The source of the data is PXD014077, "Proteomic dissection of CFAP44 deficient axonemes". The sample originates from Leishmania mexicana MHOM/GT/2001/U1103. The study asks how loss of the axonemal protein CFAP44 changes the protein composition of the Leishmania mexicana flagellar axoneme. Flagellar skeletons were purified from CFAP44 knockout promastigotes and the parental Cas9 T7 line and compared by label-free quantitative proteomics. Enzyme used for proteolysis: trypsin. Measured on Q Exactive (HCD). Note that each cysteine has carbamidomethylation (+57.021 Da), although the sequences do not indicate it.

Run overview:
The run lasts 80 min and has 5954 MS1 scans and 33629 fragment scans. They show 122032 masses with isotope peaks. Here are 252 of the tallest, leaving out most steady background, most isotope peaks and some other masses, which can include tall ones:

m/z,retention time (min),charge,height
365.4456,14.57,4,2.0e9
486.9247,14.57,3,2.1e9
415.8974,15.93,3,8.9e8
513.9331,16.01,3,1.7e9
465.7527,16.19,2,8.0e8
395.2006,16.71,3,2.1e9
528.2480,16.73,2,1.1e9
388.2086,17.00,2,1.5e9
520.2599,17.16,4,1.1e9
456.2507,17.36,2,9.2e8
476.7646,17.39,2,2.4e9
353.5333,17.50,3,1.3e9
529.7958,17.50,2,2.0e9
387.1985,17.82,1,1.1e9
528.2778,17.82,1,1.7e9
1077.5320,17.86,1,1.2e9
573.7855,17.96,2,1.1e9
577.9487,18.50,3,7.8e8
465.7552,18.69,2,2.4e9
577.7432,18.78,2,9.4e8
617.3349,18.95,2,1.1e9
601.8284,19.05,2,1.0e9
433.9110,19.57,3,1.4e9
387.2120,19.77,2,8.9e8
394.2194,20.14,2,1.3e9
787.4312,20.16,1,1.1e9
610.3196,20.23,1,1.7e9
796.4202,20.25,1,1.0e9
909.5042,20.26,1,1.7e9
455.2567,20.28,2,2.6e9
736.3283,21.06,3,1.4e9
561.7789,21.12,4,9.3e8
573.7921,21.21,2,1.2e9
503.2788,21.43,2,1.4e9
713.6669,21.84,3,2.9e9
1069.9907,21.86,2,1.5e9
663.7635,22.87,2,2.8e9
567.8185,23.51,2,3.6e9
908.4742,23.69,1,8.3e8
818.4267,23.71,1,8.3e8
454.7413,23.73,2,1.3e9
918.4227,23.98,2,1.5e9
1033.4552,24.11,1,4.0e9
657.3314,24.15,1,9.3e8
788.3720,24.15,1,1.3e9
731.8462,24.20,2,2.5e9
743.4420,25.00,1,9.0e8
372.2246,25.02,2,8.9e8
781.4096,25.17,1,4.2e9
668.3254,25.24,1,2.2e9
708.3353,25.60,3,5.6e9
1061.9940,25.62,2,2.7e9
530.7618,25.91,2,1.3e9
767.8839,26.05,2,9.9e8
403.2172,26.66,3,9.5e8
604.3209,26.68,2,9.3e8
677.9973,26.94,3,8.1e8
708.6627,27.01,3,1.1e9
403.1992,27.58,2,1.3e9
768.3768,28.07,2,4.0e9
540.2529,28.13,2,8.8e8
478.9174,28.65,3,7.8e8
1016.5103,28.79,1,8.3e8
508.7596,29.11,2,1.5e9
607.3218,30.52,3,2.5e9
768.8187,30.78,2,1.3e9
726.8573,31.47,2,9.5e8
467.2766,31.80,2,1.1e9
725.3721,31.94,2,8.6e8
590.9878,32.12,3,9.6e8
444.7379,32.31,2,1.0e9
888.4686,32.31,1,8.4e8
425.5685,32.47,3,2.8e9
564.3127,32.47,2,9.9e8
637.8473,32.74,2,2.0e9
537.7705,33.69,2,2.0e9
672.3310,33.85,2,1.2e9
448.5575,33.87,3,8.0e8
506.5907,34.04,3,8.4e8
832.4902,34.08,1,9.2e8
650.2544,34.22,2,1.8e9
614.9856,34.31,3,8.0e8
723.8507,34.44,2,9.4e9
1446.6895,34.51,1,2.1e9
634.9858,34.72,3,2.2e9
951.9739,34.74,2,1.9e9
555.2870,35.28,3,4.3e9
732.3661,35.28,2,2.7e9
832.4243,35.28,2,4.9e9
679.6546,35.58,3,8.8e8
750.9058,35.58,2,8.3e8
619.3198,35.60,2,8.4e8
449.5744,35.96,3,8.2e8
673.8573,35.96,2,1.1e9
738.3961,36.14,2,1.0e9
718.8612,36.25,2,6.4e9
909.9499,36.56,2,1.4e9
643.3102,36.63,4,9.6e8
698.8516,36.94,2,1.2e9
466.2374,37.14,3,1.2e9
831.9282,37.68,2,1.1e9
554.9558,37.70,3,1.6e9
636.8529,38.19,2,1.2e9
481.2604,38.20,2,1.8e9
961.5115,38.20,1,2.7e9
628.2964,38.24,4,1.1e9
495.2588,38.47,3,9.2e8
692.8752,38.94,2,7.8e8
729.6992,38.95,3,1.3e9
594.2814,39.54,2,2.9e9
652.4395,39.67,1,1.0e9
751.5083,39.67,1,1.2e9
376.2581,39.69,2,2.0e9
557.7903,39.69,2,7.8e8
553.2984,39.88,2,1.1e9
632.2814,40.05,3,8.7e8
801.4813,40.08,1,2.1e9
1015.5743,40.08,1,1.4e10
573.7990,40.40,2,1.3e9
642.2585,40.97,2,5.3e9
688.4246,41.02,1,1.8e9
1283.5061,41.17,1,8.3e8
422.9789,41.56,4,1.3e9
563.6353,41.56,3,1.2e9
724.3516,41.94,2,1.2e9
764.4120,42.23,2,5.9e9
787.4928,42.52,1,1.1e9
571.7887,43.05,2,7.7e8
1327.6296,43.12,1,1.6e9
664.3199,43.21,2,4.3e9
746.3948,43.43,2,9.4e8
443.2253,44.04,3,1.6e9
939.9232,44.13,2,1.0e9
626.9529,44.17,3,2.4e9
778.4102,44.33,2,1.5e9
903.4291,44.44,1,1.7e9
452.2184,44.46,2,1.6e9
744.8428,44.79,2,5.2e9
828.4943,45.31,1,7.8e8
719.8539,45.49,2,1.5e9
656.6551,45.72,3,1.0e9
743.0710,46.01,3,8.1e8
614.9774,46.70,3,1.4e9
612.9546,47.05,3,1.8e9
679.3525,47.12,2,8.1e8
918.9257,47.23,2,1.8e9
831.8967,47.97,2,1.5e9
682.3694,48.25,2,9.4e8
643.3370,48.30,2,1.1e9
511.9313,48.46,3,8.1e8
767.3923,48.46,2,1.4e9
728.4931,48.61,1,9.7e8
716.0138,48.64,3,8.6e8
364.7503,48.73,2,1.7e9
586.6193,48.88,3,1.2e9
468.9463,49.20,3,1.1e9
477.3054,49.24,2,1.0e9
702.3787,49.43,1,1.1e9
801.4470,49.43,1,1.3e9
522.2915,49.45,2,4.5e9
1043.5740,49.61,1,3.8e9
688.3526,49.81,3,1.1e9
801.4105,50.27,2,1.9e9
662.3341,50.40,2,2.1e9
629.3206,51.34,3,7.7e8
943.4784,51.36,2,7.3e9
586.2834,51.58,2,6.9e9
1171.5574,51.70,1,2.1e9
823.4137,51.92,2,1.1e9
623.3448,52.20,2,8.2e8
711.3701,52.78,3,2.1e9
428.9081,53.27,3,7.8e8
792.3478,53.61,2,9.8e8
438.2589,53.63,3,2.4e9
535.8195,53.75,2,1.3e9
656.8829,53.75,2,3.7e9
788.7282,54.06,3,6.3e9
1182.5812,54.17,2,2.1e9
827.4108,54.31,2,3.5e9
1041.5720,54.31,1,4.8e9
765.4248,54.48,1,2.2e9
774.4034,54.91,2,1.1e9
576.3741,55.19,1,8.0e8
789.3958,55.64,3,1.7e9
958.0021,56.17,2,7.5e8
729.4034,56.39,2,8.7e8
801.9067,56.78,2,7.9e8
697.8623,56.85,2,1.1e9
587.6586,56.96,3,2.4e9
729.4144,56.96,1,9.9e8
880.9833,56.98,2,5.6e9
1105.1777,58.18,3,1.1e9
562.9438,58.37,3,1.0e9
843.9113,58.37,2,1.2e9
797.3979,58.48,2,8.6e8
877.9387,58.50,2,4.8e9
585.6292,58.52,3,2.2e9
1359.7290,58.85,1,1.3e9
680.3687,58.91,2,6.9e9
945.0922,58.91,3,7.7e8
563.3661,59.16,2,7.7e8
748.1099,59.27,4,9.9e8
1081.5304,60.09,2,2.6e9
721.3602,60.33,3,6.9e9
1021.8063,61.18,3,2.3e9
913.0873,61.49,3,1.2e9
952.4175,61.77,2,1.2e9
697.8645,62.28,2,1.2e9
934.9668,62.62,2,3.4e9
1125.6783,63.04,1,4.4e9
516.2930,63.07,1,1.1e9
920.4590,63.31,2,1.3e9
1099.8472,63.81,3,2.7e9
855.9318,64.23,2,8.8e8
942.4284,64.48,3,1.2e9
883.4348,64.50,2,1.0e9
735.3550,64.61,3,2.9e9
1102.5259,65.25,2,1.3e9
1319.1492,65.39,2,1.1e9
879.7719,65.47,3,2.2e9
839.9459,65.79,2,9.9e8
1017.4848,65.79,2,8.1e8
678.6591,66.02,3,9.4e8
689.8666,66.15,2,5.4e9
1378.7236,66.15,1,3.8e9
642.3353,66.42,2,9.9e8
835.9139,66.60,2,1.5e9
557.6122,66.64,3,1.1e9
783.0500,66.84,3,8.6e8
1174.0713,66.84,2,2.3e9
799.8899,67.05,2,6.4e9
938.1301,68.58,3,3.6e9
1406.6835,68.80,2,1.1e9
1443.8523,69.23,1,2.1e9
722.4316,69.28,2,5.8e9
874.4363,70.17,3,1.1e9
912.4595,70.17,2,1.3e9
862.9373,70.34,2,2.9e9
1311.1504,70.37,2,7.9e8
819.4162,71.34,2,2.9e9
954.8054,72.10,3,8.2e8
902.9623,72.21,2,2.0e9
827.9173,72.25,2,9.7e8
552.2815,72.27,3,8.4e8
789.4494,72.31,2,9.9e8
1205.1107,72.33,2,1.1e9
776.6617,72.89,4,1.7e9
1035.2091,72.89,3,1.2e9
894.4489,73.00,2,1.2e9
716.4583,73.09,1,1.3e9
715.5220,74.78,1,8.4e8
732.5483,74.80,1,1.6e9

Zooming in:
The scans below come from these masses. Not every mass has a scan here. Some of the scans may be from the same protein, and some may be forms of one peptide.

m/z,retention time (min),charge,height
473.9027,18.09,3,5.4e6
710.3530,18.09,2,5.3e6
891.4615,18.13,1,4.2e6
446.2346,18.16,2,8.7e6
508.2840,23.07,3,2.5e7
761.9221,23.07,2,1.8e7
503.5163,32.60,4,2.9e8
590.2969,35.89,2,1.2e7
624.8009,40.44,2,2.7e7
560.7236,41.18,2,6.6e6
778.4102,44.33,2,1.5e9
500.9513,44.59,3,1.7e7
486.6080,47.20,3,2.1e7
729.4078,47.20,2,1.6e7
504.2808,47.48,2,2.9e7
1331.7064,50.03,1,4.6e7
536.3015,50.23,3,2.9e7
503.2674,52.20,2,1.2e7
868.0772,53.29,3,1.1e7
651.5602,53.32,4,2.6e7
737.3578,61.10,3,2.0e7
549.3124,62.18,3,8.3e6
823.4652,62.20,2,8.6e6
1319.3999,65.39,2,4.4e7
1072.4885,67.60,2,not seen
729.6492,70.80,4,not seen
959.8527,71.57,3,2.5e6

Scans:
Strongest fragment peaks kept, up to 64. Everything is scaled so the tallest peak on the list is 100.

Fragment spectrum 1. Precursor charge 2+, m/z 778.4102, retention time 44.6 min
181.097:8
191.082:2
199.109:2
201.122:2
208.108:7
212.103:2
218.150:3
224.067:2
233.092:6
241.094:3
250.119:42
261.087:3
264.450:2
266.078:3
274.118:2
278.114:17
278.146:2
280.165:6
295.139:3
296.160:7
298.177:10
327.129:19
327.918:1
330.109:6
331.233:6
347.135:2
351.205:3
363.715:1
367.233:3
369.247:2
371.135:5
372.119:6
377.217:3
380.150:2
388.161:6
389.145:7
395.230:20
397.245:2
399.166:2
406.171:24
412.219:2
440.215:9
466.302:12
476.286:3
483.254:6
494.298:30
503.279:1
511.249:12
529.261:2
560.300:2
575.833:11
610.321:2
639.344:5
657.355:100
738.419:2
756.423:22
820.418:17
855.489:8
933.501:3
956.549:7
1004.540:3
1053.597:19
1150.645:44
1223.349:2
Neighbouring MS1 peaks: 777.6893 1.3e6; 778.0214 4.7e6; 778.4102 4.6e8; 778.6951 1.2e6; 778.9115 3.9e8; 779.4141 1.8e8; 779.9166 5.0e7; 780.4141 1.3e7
Proposed sequence: no reliable match

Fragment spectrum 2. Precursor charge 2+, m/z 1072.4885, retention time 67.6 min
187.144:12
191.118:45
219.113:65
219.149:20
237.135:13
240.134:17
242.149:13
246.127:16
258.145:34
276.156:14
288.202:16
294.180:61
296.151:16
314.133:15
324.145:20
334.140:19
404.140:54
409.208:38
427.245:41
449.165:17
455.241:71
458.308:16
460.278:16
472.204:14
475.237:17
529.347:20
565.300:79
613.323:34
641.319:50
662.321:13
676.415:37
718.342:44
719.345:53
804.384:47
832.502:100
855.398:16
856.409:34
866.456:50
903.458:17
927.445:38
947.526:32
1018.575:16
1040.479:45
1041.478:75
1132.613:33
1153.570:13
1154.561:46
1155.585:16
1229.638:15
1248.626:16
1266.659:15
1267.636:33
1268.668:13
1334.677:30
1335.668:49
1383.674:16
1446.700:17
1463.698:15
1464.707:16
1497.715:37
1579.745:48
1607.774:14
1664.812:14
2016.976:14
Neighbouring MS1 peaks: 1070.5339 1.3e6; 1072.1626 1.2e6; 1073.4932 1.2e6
Proposed sequence: FADDSYTDSYISTIGVDFK, probability 90%
Source protein: Small GTP-binding protein Rab1 (LMXM_27_0760, E9AYX8)
Peak assignments: 294.180 (y2); 409.208 (y3); 565.300 (y5); 866.456 (y8); 1229.638 (y11); 219.113 (b2); 334.140 (b3); 449.165 (b4); 191.118 (a2)

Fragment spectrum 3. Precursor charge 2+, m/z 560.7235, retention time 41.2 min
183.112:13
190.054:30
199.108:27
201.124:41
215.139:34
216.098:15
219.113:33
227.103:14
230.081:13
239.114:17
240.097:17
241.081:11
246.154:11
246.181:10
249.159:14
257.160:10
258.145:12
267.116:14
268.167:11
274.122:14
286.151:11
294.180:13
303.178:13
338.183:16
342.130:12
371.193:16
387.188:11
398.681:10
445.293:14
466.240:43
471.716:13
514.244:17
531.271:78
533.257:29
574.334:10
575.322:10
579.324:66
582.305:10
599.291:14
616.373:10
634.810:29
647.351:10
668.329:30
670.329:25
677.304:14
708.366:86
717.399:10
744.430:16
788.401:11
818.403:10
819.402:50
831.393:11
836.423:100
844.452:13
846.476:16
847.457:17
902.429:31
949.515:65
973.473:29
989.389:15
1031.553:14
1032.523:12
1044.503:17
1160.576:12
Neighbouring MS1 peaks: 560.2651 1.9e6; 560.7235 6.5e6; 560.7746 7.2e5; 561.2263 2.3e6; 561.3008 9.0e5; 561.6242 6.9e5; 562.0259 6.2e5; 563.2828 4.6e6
Proposed sequence: unassigned
Seems to contain ions of: TALQELYQR [z=2] - 303.178 (y2); 466.240 (y3); 579.324 (y4); 708.366 (y5); 836.423 (y6); 949.515 (y7)

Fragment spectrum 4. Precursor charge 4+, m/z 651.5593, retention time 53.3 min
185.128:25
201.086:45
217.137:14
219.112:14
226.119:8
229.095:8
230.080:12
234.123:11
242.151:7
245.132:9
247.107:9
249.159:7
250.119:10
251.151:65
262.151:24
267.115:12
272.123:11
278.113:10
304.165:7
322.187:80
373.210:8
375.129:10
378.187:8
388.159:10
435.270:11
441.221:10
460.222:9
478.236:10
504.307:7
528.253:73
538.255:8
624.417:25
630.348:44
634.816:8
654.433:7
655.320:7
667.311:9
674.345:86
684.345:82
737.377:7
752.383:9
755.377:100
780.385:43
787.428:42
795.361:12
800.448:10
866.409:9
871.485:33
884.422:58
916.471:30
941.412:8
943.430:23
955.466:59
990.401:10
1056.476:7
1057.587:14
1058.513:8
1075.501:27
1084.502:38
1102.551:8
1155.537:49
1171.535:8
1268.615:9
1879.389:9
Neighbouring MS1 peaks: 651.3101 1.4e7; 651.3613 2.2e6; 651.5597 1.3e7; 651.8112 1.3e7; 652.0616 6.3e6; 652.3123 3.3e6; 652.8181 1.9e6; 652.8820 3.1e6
Proposed sequence: LHAISEEYNNYLAEAEAGVSHER with an M+1 precursor, probability 95%
Source protein: Flagellar attachment zone protein 1 conserved domain-containing protein (LMXM_33_2570, E9B548)
Peak assignments: 304.165 (y2); 441.221 (y3); 528.253 (y4); 684.345 (y6); 755.377 (y7); 378.187 (y7(2+)); 884.422 (y8); 955.466 (y9); 478.236 (y9(2+)); 1084.502 (y10); 1155.537 (y11); 1268.615 (y12); 634.816 (y12(2+)); 251.151 (b2); 322.187 (b3); 435.270 (b4); 780.385 (b7); 1171.535 (b10); 667.311 (y6-NH3); 737.377 (y7-H2O); 866.409 (y8-H2O); 185.128 (int. AI); 201.086 (int. AE); 229.095 (int. NN); 250.119 (int. YN-CO); 272.123 (int. AEA); 278.113 (int. YN)

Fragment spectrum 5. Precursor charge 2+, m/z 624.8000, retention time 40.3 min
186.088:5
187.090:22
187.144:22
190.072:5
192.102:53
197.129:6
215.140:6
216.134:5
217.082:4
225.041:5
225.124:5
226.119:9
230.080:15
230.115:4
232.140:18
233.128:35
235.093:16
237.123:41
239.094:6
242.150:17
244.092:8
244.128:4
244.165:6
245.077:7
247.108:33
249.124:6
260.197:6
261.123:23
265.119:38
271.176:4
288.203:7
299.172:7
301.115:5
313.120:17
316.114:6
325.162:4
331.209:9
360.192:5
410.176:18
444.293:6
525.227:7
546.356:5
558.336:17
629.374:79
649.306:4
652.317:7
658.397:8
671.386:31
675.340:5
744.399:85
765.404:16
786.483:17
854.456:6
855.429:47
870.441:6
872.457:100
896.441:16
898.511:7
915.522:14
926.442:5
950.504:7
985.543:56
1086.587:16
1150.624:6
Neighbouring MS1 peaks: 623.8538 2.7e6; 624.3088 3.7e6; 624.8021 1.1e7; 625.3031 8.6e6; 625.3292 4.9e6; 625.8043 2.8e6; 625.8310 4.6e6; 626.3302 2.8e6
Proposed sequence: no reliable match

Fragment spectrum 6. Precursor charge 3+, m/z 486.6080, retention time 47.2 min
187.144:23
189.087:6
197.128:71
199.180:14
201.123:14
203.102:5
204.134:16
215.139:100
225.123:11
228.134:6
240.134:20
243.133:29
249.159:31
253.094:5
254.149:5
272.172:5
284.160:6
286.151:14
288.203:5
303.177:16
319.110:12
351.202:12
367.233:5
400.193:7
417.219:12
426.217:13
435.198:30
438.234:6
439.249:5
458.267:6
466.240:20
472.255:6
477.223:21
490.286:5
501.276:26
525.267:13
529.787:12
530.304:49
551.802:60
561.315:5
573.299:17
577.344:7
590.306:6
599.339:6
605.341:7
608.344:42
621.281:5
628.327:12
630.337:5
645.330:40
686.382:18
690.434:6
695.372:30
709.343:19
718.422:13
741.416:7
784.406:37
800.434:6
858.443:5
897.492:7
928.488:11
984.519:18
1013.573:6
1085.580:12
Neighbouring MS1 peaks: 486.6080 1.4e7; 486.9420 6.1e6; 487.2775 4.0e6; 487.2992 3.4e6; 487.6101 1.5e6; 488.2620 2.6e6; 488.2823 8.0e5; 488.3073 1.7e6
Proposed sequence: ELLTSLRDLNQR, probability 99%
Source protein: Flagellar attachment zone protein 1 conserved domain-containing protein (LMXM_33_2570, E9B548)
Peak assignments: 303.177 (y2); 417.219 (y3); 530.304 (y4); 645.330 (y5); 501.276 (y8(2+)); 551.802 (y9(2+)); 608.344 (y10(2+)); 243.133 (b2); 286.151 (y2-NH3); 400.193 (y3-NH3); 784.406 (y6-NH3); 897.492 (y7-NH3); 984.519 (y8-NH3); 599.339 (y10-H2O(2+)); 225.123 (b2-H2O); 215.139 (a2); 189.087 (int. TS); 201.123 (int. SL); 228.134 (int. LN)

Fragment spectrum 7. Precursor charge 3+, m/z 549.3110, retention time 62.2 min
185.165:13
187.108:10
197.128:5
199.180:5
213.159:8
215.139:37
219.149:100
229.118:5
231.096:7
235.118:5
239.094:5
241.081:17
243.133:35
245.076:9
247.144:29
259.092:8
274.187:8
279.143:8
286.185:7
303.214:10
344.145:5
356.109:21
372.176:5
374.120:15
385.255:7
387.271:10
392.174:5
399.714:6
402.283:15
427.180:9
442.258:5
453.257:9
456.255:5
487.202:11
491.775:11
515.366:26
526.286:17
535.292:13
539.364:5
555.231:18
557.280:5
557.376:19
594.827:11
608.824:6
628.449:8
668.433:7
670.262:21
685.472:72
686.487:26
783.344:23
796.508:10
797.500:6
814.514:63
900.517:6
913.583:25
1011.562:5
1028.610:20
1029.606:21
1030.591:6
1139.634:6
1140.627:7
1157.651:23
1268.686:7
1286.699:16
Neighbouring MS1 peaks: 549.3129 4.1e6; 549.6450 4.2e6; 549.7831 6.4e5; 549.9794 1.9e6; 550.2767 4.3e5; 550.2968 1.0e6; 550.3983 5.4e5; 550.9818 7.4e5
Proposed sequence: FVIEEDVEGLIVRK, probability 99%
Source protein: Protein mkt1 (LMXM_29_3430, E9B1B8)
Peak assignments: 303.214 (y2); 402.283 (y3); 515.366 (y4); 628.449 (y5); 685.472 (y6); 814.514 (y7); 913.583 (y8); 1028.610 (y9); 1157.651 (y10); 1286.699 (y11); 247.144 (b2); 286.185 (y2-NH3); 385.255 (y3-NH3); 796.508 (y7-H2O); 1139.634 (y10-H2O); 1140.627 (y10-NH3); 1268.686 (y11-H2O); 219.149 (a2); 185.165 (int. VI-CO); 213.159 (int. VI); 215.139 (int. IE-CO); 229.118 (int. VE); 231.096 (int. EE-CO); 241.081 (int. EE-H2O); 243.133 (int. IE); 245.076 (int. ED); 259.092 (int. EE); 344.145 (int. EDV); 356.109 (int. EED-H2O); 372.176 (int. IEE); 374.120 (int. EED); 487.202 (int. IEED); 1029.606 (y9 iso1)
Likely interfering peptide: RREDQLLASFPVLDYCGR [z=4] - 392.174 (y3); 555.231 (y4); 557.280 (b4); 670.262 (y5); 783.344 (y6)

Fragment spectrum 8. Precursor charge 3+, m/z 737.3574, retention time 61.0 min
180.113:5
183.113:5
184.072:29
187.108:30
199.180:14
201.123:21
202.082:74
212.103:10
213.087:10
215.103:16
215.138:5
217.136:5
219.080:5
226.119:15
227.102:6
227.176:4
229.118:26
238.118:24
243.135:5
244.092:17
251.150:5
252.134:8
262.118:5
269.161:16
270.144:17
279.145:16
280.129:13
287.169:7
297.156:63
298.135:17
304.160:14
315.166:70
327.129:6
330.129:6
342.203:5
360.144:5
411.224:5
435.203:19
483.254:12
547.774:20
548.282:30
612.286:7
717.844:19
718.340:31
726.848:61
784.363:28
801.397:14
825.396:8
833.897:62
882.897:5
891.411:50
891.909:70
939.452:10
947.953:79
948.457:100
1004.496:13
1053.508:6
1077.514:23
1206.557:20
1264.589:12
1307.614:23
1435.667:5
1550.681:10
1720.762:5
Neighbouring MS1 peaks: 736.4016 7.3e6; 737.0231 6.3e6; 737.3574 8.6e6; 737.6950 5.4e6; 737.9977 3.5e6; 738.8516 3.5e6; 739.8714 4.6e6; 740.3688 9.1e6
Proposed sequence: NSILDVDQTEEFNRLMER with an M+1 precursor, probability 99%
Source protein: Flagellar attachment zone protein 1 conserved domain-containing protein (LMXM_33_2570, E9B548)
Peak assignments: 304.160 (y2); 435.203 (y3); 548.282 (y4); 483.254 (y7(2+)); 547.774 (y8(2+)); 726.848 (y11(2+)); 784.363 (y12(2+)); 833.897 (y13(2+)); 891.411 (y14(2+)); 947.953 (y15(2+)); 1004.496 (y16(2+)); 202.082 (b2); 315.166 (b3); 801.397 (y6-NH3); 1077.514 (y8-NH3); 1206.557 (y9-NH3); 1307.614 (y10-NH3); 1435.667 (y11-NH3); 717.844 (y11-H2O(2+)); 718.340 (y11-NH3(2+)); 1550.681 (y12-NH3); 882.897 (y14-NH3(2+)); 184.072 (b2-H2O); 297.156 (b3-H2O); 411.224 (b4-NH3); 287.169 (a3); 183.113 (int. SI-H2O); 187.108 (int. DV-CO); 199.180 (int. IL-CO); 201.123 (int. SI); 215.103 (int. DV); 227.176 (int. IL); 229.118 (int. LD); 244.092 (int. DQ); 262.118 (int. FN); 330.129 (int. DVD); 342.203 (int. ILD); 891.909 (y14(2+) iso1); 948.457 (y15(2+) iso1)

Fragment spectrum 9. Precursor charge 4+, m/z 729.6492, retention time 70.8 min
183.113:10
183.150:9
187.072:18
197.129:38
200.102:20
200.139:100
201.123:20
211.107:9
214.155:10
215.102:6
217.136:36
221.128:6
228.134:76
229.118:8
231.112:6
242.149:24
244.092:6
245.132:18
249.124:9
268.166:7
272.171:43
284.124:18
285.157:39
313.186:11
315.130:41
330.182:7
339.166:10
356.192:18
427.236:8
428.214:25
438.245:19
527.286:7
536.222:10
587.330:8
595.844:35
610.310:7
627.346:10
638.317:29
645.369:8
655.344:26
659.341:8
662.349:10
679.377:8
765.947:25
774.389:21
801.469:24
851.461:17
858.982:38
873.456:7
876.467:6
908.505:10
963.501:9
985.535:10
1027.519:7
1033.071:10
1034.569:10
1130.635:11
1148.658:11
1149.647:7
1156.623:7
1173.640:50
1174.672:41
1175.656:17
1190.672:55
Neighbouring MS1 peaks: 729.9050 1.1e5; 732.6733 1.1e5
Proposed sequence: NLGALDAPVFTVDAQLVPLSTLHNRPR with an M+1 precursor, probability 99%
Source protein: Protein mkt1 (LMXM_29_3430, E9B1B8)
Peak assignments: 272.171 (y2); 679.377 (y5); 1190.672 (y10); 595.844 (y10(2+)); 645.369 (y11(2+)); 765.947 (y13(2+)); 801.469 (y14(2+)); 858.982 (y15(2+)); 908.505 (y16(2+)); 1130.635 (y20(2+)); 228.134 (b2); 285.157 (b3); 356.192 (b4); 655.344 (b7); 851.461 (b9); 662.349 (y5-NH3); 876.467 (y7-NH3); 438.245 (y7-H2O(2+)); 963.501 (y8-NH3); 1173.640 (y10-NH3); 587.330 (y10-NH3(2+)); 211.107 (b2-NH3); 339.166 (b4-NH3); 638.317 (b7-NH3); 200.139 (a2); 627.346 (a7); 183.113 (int. TV-H2O); 187.072 (int. DA); 197.129 (int. PV); 200.102 (int. AQ); 201.123 (int. TV); 214.155 (int. QL-CO); 215.102 (int. VD); 221.128 (int. FT-CO); 229.118 (int. LD); 231.112 (int. FT-H2O); 242.149 (int. QL); 249.124 (int. FT); 268.166 (int. APV); 284.124 (int. DAP); 313.186 (int. AQL); 315.130 (int. DAQ); 428.214 (int. DAQL); 659.341 (int. PVFTVD)

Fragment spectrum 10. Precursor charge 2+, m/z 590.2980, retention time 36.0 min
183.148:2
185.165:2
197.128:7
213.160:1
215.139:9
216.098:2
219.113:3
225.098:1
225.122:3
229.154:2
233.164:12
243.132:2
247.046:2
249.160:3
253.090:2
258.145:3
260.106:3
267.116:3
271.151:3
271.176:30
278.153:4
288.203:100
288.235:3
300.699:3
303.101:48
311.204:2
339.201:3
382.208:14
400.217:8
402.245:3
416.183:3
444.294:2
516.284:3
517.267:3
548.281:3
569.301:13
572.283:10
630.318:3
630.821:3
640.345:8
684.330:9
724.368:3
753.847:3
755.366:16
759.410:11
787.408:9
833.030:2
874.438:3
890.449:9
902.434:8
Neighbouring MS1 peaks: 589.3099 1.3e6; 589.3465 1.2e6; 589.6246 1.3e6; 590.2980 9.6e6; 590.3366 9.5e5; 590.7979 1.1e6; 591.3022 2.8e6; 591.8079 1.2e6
Proposed sequence: DPTRVDAFMK, probability 55%; alternatively none of these, probability 45%
Source protein: Protein mkt1 (LMXM_29_3430, E9B1B8), if the peptide is right
Peak assignments: 278.153 (y2); 569.301 (b5); 684.330 (b6); 755.366 (b7); 902.434 (b8); 874.438 (a8)

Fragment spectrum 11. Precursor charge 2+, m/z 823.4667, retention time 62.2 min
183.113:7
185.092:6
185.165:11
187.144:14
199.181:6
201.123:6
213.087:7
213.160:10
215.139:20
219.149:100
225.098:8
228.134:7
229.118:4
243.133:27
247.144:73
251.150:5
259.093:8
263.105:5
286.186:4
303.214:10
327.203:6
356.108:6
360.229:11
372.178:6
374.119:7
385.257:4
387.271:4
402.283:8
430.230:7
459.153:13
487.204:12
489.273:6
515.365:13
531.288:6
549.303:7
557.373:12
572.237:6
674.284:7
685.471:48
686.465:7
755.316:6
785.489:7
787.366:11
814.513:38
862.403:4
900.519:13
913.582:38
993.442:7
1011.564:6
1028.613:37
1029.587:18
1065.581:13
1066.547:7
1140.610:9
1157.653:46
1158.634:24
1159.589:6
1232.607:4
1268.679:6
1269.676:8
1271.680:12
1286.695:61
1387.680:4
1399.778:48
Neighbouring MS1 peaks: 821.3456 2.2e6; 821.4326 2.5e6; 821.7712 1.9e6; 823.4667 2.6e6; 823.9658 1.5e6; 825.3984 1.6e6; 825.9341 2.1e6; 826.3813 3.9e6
Same neutral mass as scan 7, in a different charge state and at about the same time. Shared peaks include that scan's y3, y4, y6, y7, y8, y9, y10 and y11.
Proposed sequence: FVIEEDVEGLIVRK, probability 99%
Source protein: Protein mkt1 (LMXM_29_3430, E9B1B8)
Peak assignments: 303.214 (y2); 402.283 (y3); 515.365 (y4); 685.471 (y6); 814.513 (y7); 913.582 (y8); 1028.613 (y9); 1157.653 (y10); 1286.695 (y11); 1399.778 (y12); 247.144 (b2); 360.229 (b3); 489.273 (b4); 286.186 (y2-NH3); 385.257 (y3-NH3); 1268.679 (y11-H2O); 1269.676 (y11-NH3); 219.149 (a2); 185.165 (int. VI-CO); 201.123 (int. VE-CO); 213.160 (int. VI); 215.139 (int. IE-CO); 229.118 (int. VE); 243.133 (int. IE); 259.093 (int. EE); 356.108 (int. EED-H2O); 372.178 (int. IEE); 374.119 (int. EED); 487.204 (int. IEED)

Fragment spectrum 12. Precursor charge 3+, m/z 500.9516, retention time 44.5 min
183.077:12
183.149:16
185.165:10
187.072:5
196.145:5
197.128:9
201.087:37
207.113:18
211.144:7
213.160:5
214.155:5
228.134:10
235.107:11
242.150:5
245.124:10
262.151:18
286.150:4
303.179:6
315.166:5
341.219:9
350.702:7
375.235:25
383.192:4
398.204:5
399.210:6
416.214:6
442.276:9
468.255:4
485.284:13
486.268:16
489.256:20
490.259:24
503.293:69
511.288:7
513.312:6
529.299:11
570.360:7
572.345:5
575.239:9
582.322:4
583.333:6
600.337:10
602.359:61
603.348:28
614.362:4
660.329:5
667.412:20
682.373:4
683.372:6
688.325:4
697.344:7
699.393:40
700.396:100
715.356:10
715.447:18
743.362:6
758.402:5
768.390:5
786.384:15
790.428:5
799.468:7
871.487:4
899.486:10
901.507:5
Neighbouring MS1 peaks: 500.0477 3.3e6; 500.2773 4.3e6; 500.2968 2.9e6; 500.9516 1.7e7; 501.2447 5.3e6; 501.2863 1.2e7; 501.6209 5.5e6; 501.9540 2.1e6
Proposed sequence: not identified

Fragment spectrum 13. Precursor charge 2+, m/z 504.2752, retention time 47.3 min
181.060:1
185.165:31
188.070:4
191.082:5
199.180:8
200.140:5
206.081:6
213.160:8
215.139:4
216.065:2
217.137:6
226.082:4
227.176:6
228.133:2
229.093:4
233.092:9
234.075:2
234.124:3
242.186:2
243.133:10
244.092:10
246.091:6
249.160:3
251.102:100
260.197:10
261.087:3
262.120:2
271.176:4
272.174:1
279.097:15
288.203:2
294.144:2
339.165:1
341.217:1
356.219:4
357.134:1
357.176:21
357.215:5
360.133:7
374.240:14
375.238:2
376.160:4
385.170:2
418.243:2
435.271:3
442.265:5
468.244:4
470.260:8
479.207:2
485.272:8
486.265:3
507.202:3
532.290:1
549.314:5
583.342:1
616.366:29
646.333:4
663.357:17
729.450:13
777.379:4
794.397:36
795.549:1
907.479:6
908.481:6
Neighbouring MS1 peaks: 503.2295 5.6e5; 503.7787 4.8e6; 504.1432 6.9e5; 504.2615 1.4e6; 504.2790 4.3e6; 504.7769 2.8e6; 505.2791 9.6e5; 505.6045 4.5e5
Proposed sequence: DYIIENLK, probability 95%
Source protein: Flagellar attachment zone protein 1 conserved domain-containing protein (LMXM_33_2570, E9B548)
Peak assignments: 260.197 (y2); 374.240 (y3); 616.366 (y5); 729.450 (y6); 279.097 (b2); 242.186 (y2-H2O); 357.215 (y3-NH3); 485.272 (y4-H2O); 261.087 (b2-H2O); 251.102 (a2); 199.180 (int. II-CO); 200.140 (int. NL-CO); 215.139 (int. IE-CO); 226.082 (int. EN-H2O); 227.176 (int. II); 228.133 (int. NL); 243.133 (int. IE); 244.092 (int. EN); 339.165 (int. IEN-H2O); 356.219 (int. IIE); 357.176 (int. IEN); 470.260 (int. IIEN)
Likely interfering peptide: VIMNNFIR [z=2] - 213.160 (b2); 288.203 (y2); 435.271 (y3); 549.314 (y4); 663.357 (y5); 794.397 (y6); 907.479 (y7)

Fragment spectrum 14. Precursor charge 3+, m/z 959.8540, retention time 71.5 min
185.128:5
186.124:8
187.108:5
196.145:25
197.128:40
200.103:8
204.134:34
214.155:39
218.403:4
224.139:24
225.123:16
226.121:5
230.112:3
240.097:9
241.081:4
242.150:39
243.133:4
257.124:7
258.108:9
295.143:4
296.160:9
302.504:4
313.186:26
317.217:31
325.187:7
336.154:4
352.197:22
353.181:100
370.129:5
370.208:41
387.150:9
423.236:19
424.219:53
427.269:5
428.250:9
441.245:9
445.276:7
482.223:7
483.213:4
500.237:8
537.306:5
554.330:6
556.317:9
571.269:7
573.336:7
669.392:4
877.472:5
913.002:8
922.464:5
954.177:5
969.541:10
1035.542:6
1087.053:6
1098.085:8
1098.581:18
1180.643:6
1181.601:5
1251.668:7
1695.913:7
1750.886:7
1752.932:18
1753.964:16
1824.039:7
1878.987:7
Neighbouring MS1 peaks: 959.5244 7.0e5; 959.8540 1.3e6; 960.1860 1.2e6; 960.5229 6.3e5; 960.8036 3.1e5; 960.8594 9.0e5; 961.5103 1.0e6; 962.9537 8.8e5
Proposed sequence: QLQALQEELAGPVAEREQ[Deamidated]SLLQQLGK, probability 80%; alternatively none of these, probability 20%
Source protein: Flagellar attachment zone protein 1 conserved domain-containing protein (LMXM_33_2570, E9B548), if the peptide is right
Peak assignments: 204.134 (y2); 317.217 (y3); 445.276 (y4); 573.336 (y5); 1753.964 (y16); 877.472 (y16(2+)); 913.002 (y17(2+)); 969.541 (y18(2+)); 1098.581 (y20(2+)); 242.150 (b2); 370.208 (b3); 441.245 (b4); 554.330 (b5); 1181.601 (b11); 186.124 (y2-H2O); 187.108 (y2-NH3); 427.269 (y4-H2O); 428.250 (y4-NH3); 556.317 (y5-NH3); 669.392 (y6-NH3); 224.139 (b2-H2O); 225.123 (b2-NH3); 352.197 (b3-H2O); 353.181 (b3-NH3); 423.236 (b4-H2O); 424.219 (b4-NH3); 537.306 (b5-NH3); 922.464 (b8-H2O); 1035.542 (b9-H2O); 214.155 (a2); 954.177 (precursor-NH3(3+)); 185.128 (int. AL); 197.128 (int. PV); 200.103 (int. QA); 230.112 (int. QE-CO); 240.097 (int. QE-H2O); 243.133 (int. EL); 257.124 (int. QQ); 258.108 (int. QE); 313.186 (int. LQA); 325.187 (int. AGPV); 387.150 (int. QEE); 500.237 (int. LQEE)

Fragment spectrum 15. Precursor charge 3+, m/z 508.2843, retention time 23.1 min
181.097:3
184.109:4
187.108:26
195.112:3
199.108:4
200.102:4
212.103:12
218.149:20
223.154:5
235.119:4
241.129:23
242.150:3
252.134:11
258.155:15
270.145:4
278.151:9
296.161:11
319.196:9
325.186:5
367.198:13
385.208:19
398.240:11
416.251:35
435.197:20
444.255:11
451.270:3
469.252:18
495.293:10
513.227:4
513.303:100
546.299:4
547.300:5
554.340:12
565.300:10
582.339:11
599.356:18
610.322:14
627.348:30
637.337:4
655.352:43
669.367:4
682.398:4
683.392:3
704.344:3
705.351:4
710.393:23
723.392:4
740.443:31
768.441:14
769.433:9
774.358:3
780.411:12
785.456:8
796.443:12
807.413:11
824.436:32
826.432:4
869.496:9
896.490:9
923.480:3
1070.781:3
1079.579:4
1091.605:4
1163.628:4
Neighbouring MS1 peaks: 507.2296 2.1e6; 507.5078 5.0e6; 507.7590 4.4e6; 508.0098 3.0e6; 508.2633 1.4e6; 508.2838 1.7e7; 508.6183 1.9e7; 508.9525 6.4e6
Proposed sequence: SVTRPNLQNPPTAK, probability 99%
Source protein: Small GTP-binding protein Rab1 (LMXM_27_0760, E9AYX8)
Peak assignments: 218.149 (y2); 319.196 (y3); 416.251 (y4); 513.303 (y5); 627.348 (y6); 1079.579 (y10); 187.108 (b2); 444.255 (b4); 655.352 (b6); 768.441 (b7); 896.490 (b8); 398.240 (y4-H2O); 495.293 (y5-H2O); 610.322 (y6-NH3); 270.145 (b3-H2O); 637.337 (b6-H2O); 740.443 (a7); 181.097 (int. PT-H2O); 184.109 (int. PN-CO); 195.112 (int. PP); 199.108 (int. PT); 212.103 (int. PN); 242.150 (int. LQ); 258.155 (int. TR); 278.151 (int. PPT-H2O); 296.161 (int. PPT); 325.186 (int. PNL); 367.198 (int. PPTA); 469.252 (int. TRPN)

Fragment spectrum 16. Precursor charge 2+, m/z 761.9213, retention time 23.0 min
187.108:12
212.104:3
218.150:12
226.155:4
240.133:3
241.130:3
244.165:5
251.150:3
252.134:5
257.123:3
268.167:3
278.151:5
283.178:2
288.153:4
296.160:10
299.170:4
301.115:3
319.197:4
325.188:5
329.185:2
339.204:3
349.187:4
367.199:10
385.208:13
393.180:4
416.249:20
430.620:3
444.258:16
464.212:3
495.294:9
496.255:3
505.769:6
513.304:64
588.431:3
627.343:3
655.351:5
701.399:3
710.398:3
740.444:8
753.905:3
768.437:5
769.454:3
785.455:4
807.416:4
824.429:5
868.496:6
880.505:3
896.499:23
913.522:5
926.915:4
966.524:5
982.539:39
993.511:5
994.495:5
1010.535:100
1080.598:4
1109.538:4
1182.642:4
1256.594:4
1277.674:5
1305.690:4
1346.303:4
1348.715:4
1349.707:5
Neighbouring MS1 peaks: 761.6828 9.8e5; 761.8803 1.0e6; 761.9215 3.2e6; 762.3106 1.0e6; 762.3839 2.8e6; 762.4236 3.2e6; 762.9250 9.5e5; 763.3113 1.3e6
Same neutral mass as scan 15, at another charge and at about the same time. The peaks in common include scan 15's b6, b7, b8, y2, y3, y4, y5 and y6.
Proposed sequence: SVTRPNLQNPPTAK, probability 99%
Source protein: Small GTP-binding protein Rab1 (LMXM_27_0760, E9AYX8)
Peak assignments: 218.150 (y2); 319.197 (y3); 416.249 (y4); 513.304 (y5); 627.343 (y6); 868.496 (y8); 982.539 (y9); 187.108 (b2); 288.153 (b3); 444.258 (b4); 655.351 (b6); 768.437 (b7); 896.499 (b8); 1010.535 (b9); 505.769 (b9(2+)); 1305.690 (b12); 495.294 (y5-H2O); 993.511 (b9-NH3); 740.444 (a7); 212.104 (int. PN); 278.151 (int. PPT-H2O); 296.160 (int. PPT); 325.188 (int. PNL); 367.199 (int. PPTA)

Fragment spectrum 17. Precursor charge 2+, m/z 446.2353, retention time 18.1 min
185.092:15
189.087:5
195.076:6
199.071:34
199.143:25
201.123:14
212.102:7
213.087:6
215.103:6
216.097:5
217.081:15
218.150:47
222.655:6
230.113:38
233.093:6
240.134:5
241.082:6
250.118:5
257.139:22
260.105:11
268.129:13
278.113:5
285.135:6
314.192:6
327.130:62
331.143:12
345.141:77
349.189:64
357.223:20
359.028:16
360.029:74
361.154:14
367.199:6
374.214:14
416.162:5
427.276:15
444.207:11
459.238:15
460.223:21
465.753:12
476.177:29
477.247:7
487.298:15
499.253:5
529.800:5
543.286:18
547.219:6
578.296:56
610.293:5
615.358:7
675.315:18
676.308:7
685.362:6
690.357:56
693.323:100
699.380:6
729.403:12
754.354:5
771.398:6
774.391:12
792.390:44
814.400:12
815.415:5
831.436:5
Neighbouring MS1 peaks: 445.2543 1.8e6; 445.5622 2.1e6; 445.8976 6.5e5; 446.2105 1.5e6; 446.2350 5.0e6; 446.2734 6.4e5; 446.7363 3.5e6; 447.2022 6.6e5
Proposed sequence: VVDTQMAK, probability 99%
Source protein: Small GTP-binding protein Rab1 (LMXM_27_0760, E9AYX8)
Peak assignments: 218.150 (y2); 349.189 (y3); 477.247 (y4); 578.296 (y5); 693.323 (y6); 792.390 (y7); 199.143 (b2); 201.123 (y2-NH3); 459.238 (y4-H2O); 460.223 (y4-NH3); 675.315 (y6-H2O); 327.130 (int. DTQ-H2O); 331.143 (int. QMA); 345.141 (int. DTQ); 361.154 (int. TQM); 444.207 (int. VDTQ); 476.177 (int. DTQM)
Likely interfering peptide: YNQLAQR [z=2] - 278.113 (b2); 374.214 (y3); 487.298 (y4); 615.358 (y5); 729.403 (y6)

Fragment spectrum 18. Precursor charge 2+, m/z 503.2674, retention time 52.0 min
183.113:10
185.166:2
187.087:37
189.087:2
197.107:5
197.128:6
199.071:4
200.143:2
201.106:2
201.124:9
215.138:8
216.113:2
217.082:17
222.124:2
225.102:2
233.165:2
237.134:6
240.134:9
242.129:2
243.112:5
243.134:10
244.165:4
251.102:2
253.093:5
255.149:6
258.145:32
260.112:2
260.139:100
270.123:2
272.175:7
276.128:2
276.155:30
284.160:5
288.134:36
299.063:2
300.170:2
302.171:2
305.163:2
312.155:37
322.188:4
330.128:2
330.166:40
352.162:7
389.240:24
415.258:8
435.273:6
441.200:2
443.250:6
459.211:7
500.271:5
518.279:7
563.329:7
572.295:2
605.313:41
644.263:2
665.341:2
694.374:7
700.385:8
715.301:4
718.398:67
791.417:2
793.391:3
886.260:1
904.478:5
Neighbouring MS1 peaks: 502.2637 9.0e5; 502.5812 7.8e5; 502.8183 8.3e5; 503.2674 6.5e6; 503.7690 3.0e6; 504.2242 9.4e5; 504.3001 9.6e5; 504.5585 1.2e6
Proposed sequence: TWLSEIEK, probability 99%
Source protein: Small GTP-binding protein Rab1 (LMXM_27_0760, E9AYX8)
Peak assignments: 276.155 (y2); 389.240 (y3); 518.279 (y4); 605.313 (y5); 718.398 (y6); 904.478 (y7); 288.134 (b2); 258.145 (y2-H2O); 500.271 (y4-H2O); 700.385 (y6-H2O); 270.123 (b2-H2O); 260.139 (a2); 183.113 (int. LS-H2O); 189.087 (int. SE-CO); 199.071 (int. SE-H2O); 201.124 (int. LS); 215.138 (int. EI-CO); 217.082 (int. SE); 243.134 (int. EI); 272.175 (int. WL-CO); 300.170 (int. WL); 312.155 (int. LSE-H2O); 330.166 (int. LSE); 443.250 (int. LSEI); 459.211 (int. SEIE)

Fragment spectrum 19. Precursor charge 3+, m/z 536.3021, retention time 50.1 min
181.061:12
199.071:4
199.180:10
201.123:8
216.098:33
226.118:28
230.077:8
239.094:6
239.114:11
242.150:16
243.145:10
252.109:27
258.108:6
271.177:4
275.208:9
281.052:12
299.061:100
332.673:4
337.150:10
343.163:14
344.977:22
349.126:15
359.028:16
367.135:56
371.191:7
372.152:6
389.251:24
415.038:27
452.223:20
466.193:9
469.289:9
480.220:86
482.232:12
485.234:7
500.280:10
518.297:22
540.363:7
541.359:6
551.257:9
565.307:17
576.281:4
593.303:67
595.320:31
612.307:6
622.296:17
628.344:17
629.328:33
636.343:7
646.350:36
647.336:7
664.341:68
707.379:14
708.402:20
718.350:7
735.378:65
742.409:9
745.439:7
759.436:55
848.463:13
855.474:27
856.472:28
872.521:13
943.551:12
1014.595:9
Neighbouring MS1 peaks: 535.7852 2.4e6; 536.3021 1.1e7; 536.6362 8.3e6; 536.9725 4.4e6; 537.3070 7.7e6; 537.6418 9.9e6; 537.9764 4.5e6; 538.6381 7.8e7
Proposed sequence: HNDLIAAIIQENKK, probability 99%
Source protein: Flagellar attachment zone protein 1 conserved domain-containing protein (LMXM_33_2570, E9B548)
Peak assignments: 275.208 (y2); 389.251 (y3); 518.297 (y4); 646.350 (y5); 759.436 (y6); 872.521 (y7); 943.551 (y8); 1014.595 (y9); 252.109 (b2); 367.135 (b3); 480.220 (b4); 593.303 (b5); 664.341 (b6); 332.673 (b6(2+)); 735.378 (b7); 848.463 (b8); 500.280 (y4-H2O); 628.344 (y5-H2O); 629.328 (y5-NH3); 742.409 (y6-NH3); 349.126 (b3-H2O); 576.281 (b5-NH3); 718.350 (b7-NH3); 452.223 (a4); 565.307 (a5); 636.343 (a6); 707.379 (a7); 230.077 (int. ND); 242.150 (int. IQ); 243.145 (int. NK); 258.108 (int. QE); 343.163 (int. NDL); 371.191 (int. IQE); 372.152 (int. QEN); 485.234 (int. IQEN)

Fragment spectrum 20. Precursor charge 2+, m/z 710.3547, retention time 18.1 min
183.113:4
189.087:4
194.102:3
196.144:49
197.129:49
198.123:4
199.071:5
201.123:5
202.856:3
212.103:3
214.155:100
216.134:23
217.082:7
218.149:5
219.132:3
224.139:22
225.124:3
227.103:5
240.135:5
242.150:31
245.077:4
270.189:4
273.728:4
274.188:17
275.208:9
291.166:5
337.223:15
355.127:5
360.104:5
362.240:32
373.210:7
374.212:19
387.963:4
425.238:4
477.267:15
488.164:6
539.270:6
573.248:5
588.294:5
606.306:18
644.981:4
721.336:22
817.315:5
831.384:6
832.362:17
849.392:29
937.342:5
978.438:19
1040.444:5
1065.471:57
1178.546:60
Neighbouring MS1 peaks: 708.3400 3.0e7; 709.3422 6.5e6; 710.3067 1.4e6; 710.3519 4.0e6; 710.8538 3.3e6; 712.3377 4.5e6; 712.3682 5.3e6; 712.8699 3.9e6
Proposed sequence: QILSEQDEDSKK, probability 99%
Source protein: Flagellar attachment zone protein 1 conserved domain-containing protein (LMXM_33_2570, E9B548)
Peak assignments: 275.208 (y2); 362.240 (y3); 477.267 (y4); 606.306 (y5); 721.336 (y6); 849.392 (y7); 978.438 (y8); 1065.471 (y9); 1178.546 (y10); 242.150 (b2); 588.294 (y5-H2O); 831.384 (y7-H2O); 832.362 (y7-NH3); 224.139 (b2-H2O); 225.124 (b2-NH3); 337.223 (b3-H2O); 425.238 (b4-NH3); 1040.444 (b9-H2O); 214.155 (a2); 183.113 (int. LS-H2O); 189.087 (int. SE-CO); 198.123 (int. SK-H2O); 199.071 (int. SE-H2O); 201.123 (int. LS); 216.134 (int. SK); 217.082 (int. SE); 245.077 (int. DE); 360.104 (int. DED); 488.164 (int. QDED)

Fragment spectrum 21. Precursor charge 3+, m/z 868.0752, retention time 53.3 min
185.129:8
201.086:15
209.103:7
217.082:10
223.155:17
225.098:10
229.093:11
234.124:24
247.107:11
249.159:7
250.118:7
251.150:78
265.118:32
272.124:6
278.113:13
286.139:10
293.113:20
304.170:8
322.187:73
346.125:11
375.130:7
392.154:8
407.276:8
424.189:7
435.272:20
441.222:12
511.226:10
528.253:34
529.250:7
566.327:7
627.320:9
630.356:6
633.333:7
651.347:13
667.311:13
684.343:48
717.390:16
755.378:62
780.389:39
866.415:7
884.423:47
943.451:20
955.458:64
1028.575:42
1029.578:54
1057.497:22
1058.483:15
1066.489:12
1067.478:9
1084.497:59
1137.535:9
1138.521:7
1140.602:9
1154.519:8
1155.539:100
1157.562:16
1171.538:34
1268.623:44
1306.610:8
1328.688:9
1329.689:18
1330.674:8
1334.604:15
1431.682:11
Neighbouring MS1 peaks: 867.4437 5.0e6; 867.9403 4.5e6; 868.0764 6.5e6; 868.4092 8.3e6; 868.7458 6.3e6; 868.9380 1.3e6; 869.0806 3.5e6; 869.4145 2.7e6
Proposed sequence: LHAISEEYNNYLAEAEAGVSHER, probability 99%
Source protein: Flagellar attachment zone protein 1 conserved domain-containing protein (LMXM_33_2570, E9B548)
Peak assignments: 441.222 (y3); 528.253 (y4); 627.320 (y5); 684.343 (y6); 755.378 (y7); 884.423 (y8); 955.458 (y9); 1084.497 (y10); 1155.539 (y11); 1268.623 (y12); 1431.682 (y13); 251.150 (b2); 322.187 (b3); 435.272 (b4); 651.347 (b6); 780.389 (b7); 943.451 (b8); 1057.497 (b9); 529.250 (b9(2+)); 1171.538 (b10); 1334.604 (b11); 424.189 (y3-NH3); 511.226 (y4-NH3); 667.311 (y6-NH3); 866.415 (y8-H2O); 1066.489 (y10-H2O); 1067.478 (y10-NH3); 1137.535 (y11-H2O); 1138.521 (y11-NH3); 633.333 (b6-H2O); 1154.519 (b10-NH3); 223.155 (a2); 407.276 (a4); 1306.610 (a11); 185.129 (int. AI); 201.086 (int. AE); 209.103 (int. HA); 217.082 (int. SE); 225.098 (int. SH); 229.093 (int. NN); 250.118 (int. YN-CO); 265.118 (int. EY-CO); 272.124 (int. AEA); 278.113 (int. YN); 293.113 (int. EY); 346.125 (int. SEE); 392.154 (int. YNN)

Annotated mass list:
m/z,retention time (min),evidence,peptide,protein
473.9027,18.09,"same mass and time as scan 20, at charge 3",QILSEQDEDSKK,Flagellar attachment zone protein 1 conserved domain-containing protein (E9B548)
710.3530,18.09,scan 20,QILSEQDEDSKK,Flagellar attachment zone protein 1 conserved domain-containing protein (E9B548)
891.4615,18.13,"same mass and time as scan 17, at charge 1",VVDTQMAK,Small GTP-binding protein Rab1 (E9AYX8)
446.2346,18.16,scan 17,VVDTQMAK,Small GTP-binding protein Rab1 (E9AYX8)
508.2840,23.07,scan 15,SVTRPNLQNPPTAK,Small GTP-binding protein Rab1 (E9AYX8)
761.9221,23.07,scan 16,SVTRPNLQNPPTAK,Small GTP-binding protein Rab1 (E9AYX8)
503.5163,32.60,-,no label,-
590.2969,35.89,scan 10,DPTRVDAFMK (uncertain),"Protein mkt1 (E9B1B8), if the peptide is right"
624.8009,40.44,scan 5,no label,-
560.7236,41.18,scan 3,no label,-
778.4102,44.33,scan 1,no label,-
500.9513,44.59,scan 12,no label,-
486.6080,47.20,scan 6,ELLTSLRDLNQR,Flagellar attachment zone protein 1 conserved domain-containing protein (E9B548)
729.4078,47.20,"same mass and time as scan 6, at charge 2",ELLTSLRDLNQR,Flagellar attachment zone protein 1 conserved domain-containing protein (E9B548)
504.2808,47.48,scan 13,DYIIENLK,Flagellar attachment zone protein 1 conserved domain-containing protein (E9B548)
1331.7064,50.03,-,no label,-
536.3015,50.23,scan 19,HNDLIAAIIQENKK,Flagellar attachment zone protein 1 conserved domain-containing protein (E9B548)
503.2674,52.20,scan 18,TWLSEIEK,Small GTP-binding protein Rab1 (E9AYX8)
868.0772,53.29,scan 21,LHAISEEYNNYLAEAEAGVSHER,Flagellar attachment zone protein 1 conserved domain-containing protein (E9B548)
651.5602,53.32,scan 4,LHAISEEYNNYLAEAEAGVSHER with an M+1 precursor,Flagellar attachment zone protein 1 conserved domain-containing protein (E9B548)
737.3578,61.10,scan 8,NSILDVDQTEEFNRLMER with an M+1 precursor,Flagellar attachment zone protein 1 conserved domain-containing protein (E9B548)
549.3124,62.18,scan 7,FVIEEDVEGLIVRK,Protein mkt1 (E9B1B8)
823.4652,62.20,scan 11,FVIEEDVEGLIVRK,Protein mkt1 (E9B1B8)
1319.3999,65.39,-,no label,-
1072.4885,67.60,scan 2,FADDSYTDSYISTIGVDFK,Small GTP-binding protein Rab1 (E9AYX8)
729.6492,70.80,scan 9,NLGALDAPVFTVDAQLVPLSTLHNRPR with an M+1 precursor,Protein mkt1 (E9B1B8)
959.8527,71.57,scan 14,QLQALQEELAGPVAEREQ[Deamidated]SLLQQLGK (uncertain),"Flagellar attachment zone protein 1 conserved domain-containing protein (E9B548), if the peptide is right"

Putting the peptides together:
- Scans 2, 15, 16, 17 and 18: 4 peptides of Small GTP-binding protein Rab1 (LMXM_27_0760, E9AYX8). These scans cover residues 28-46, 101-108, 130-137 and 181-194 of its 200 residues.
- Scans 4, 6, 8, 13, 19, 20 and 21: 6 peptides of Flagellar attachment zone protein 1 conserved domain-containing protein (LMXM_33_2570, E9B548). These scans cover residues 242-255, 272-279, 294-311, 421-455 and 530-541 of its 557 residues. Scan 14 may belong here too.
- Scans 7, 9 and 11: 2 peptides of Protein mkt1 (LMXM_29_3430, E9B1B8). These scans cover residues 155-168 and 307-333 of its 799 residues. Scan 10 may belong here too.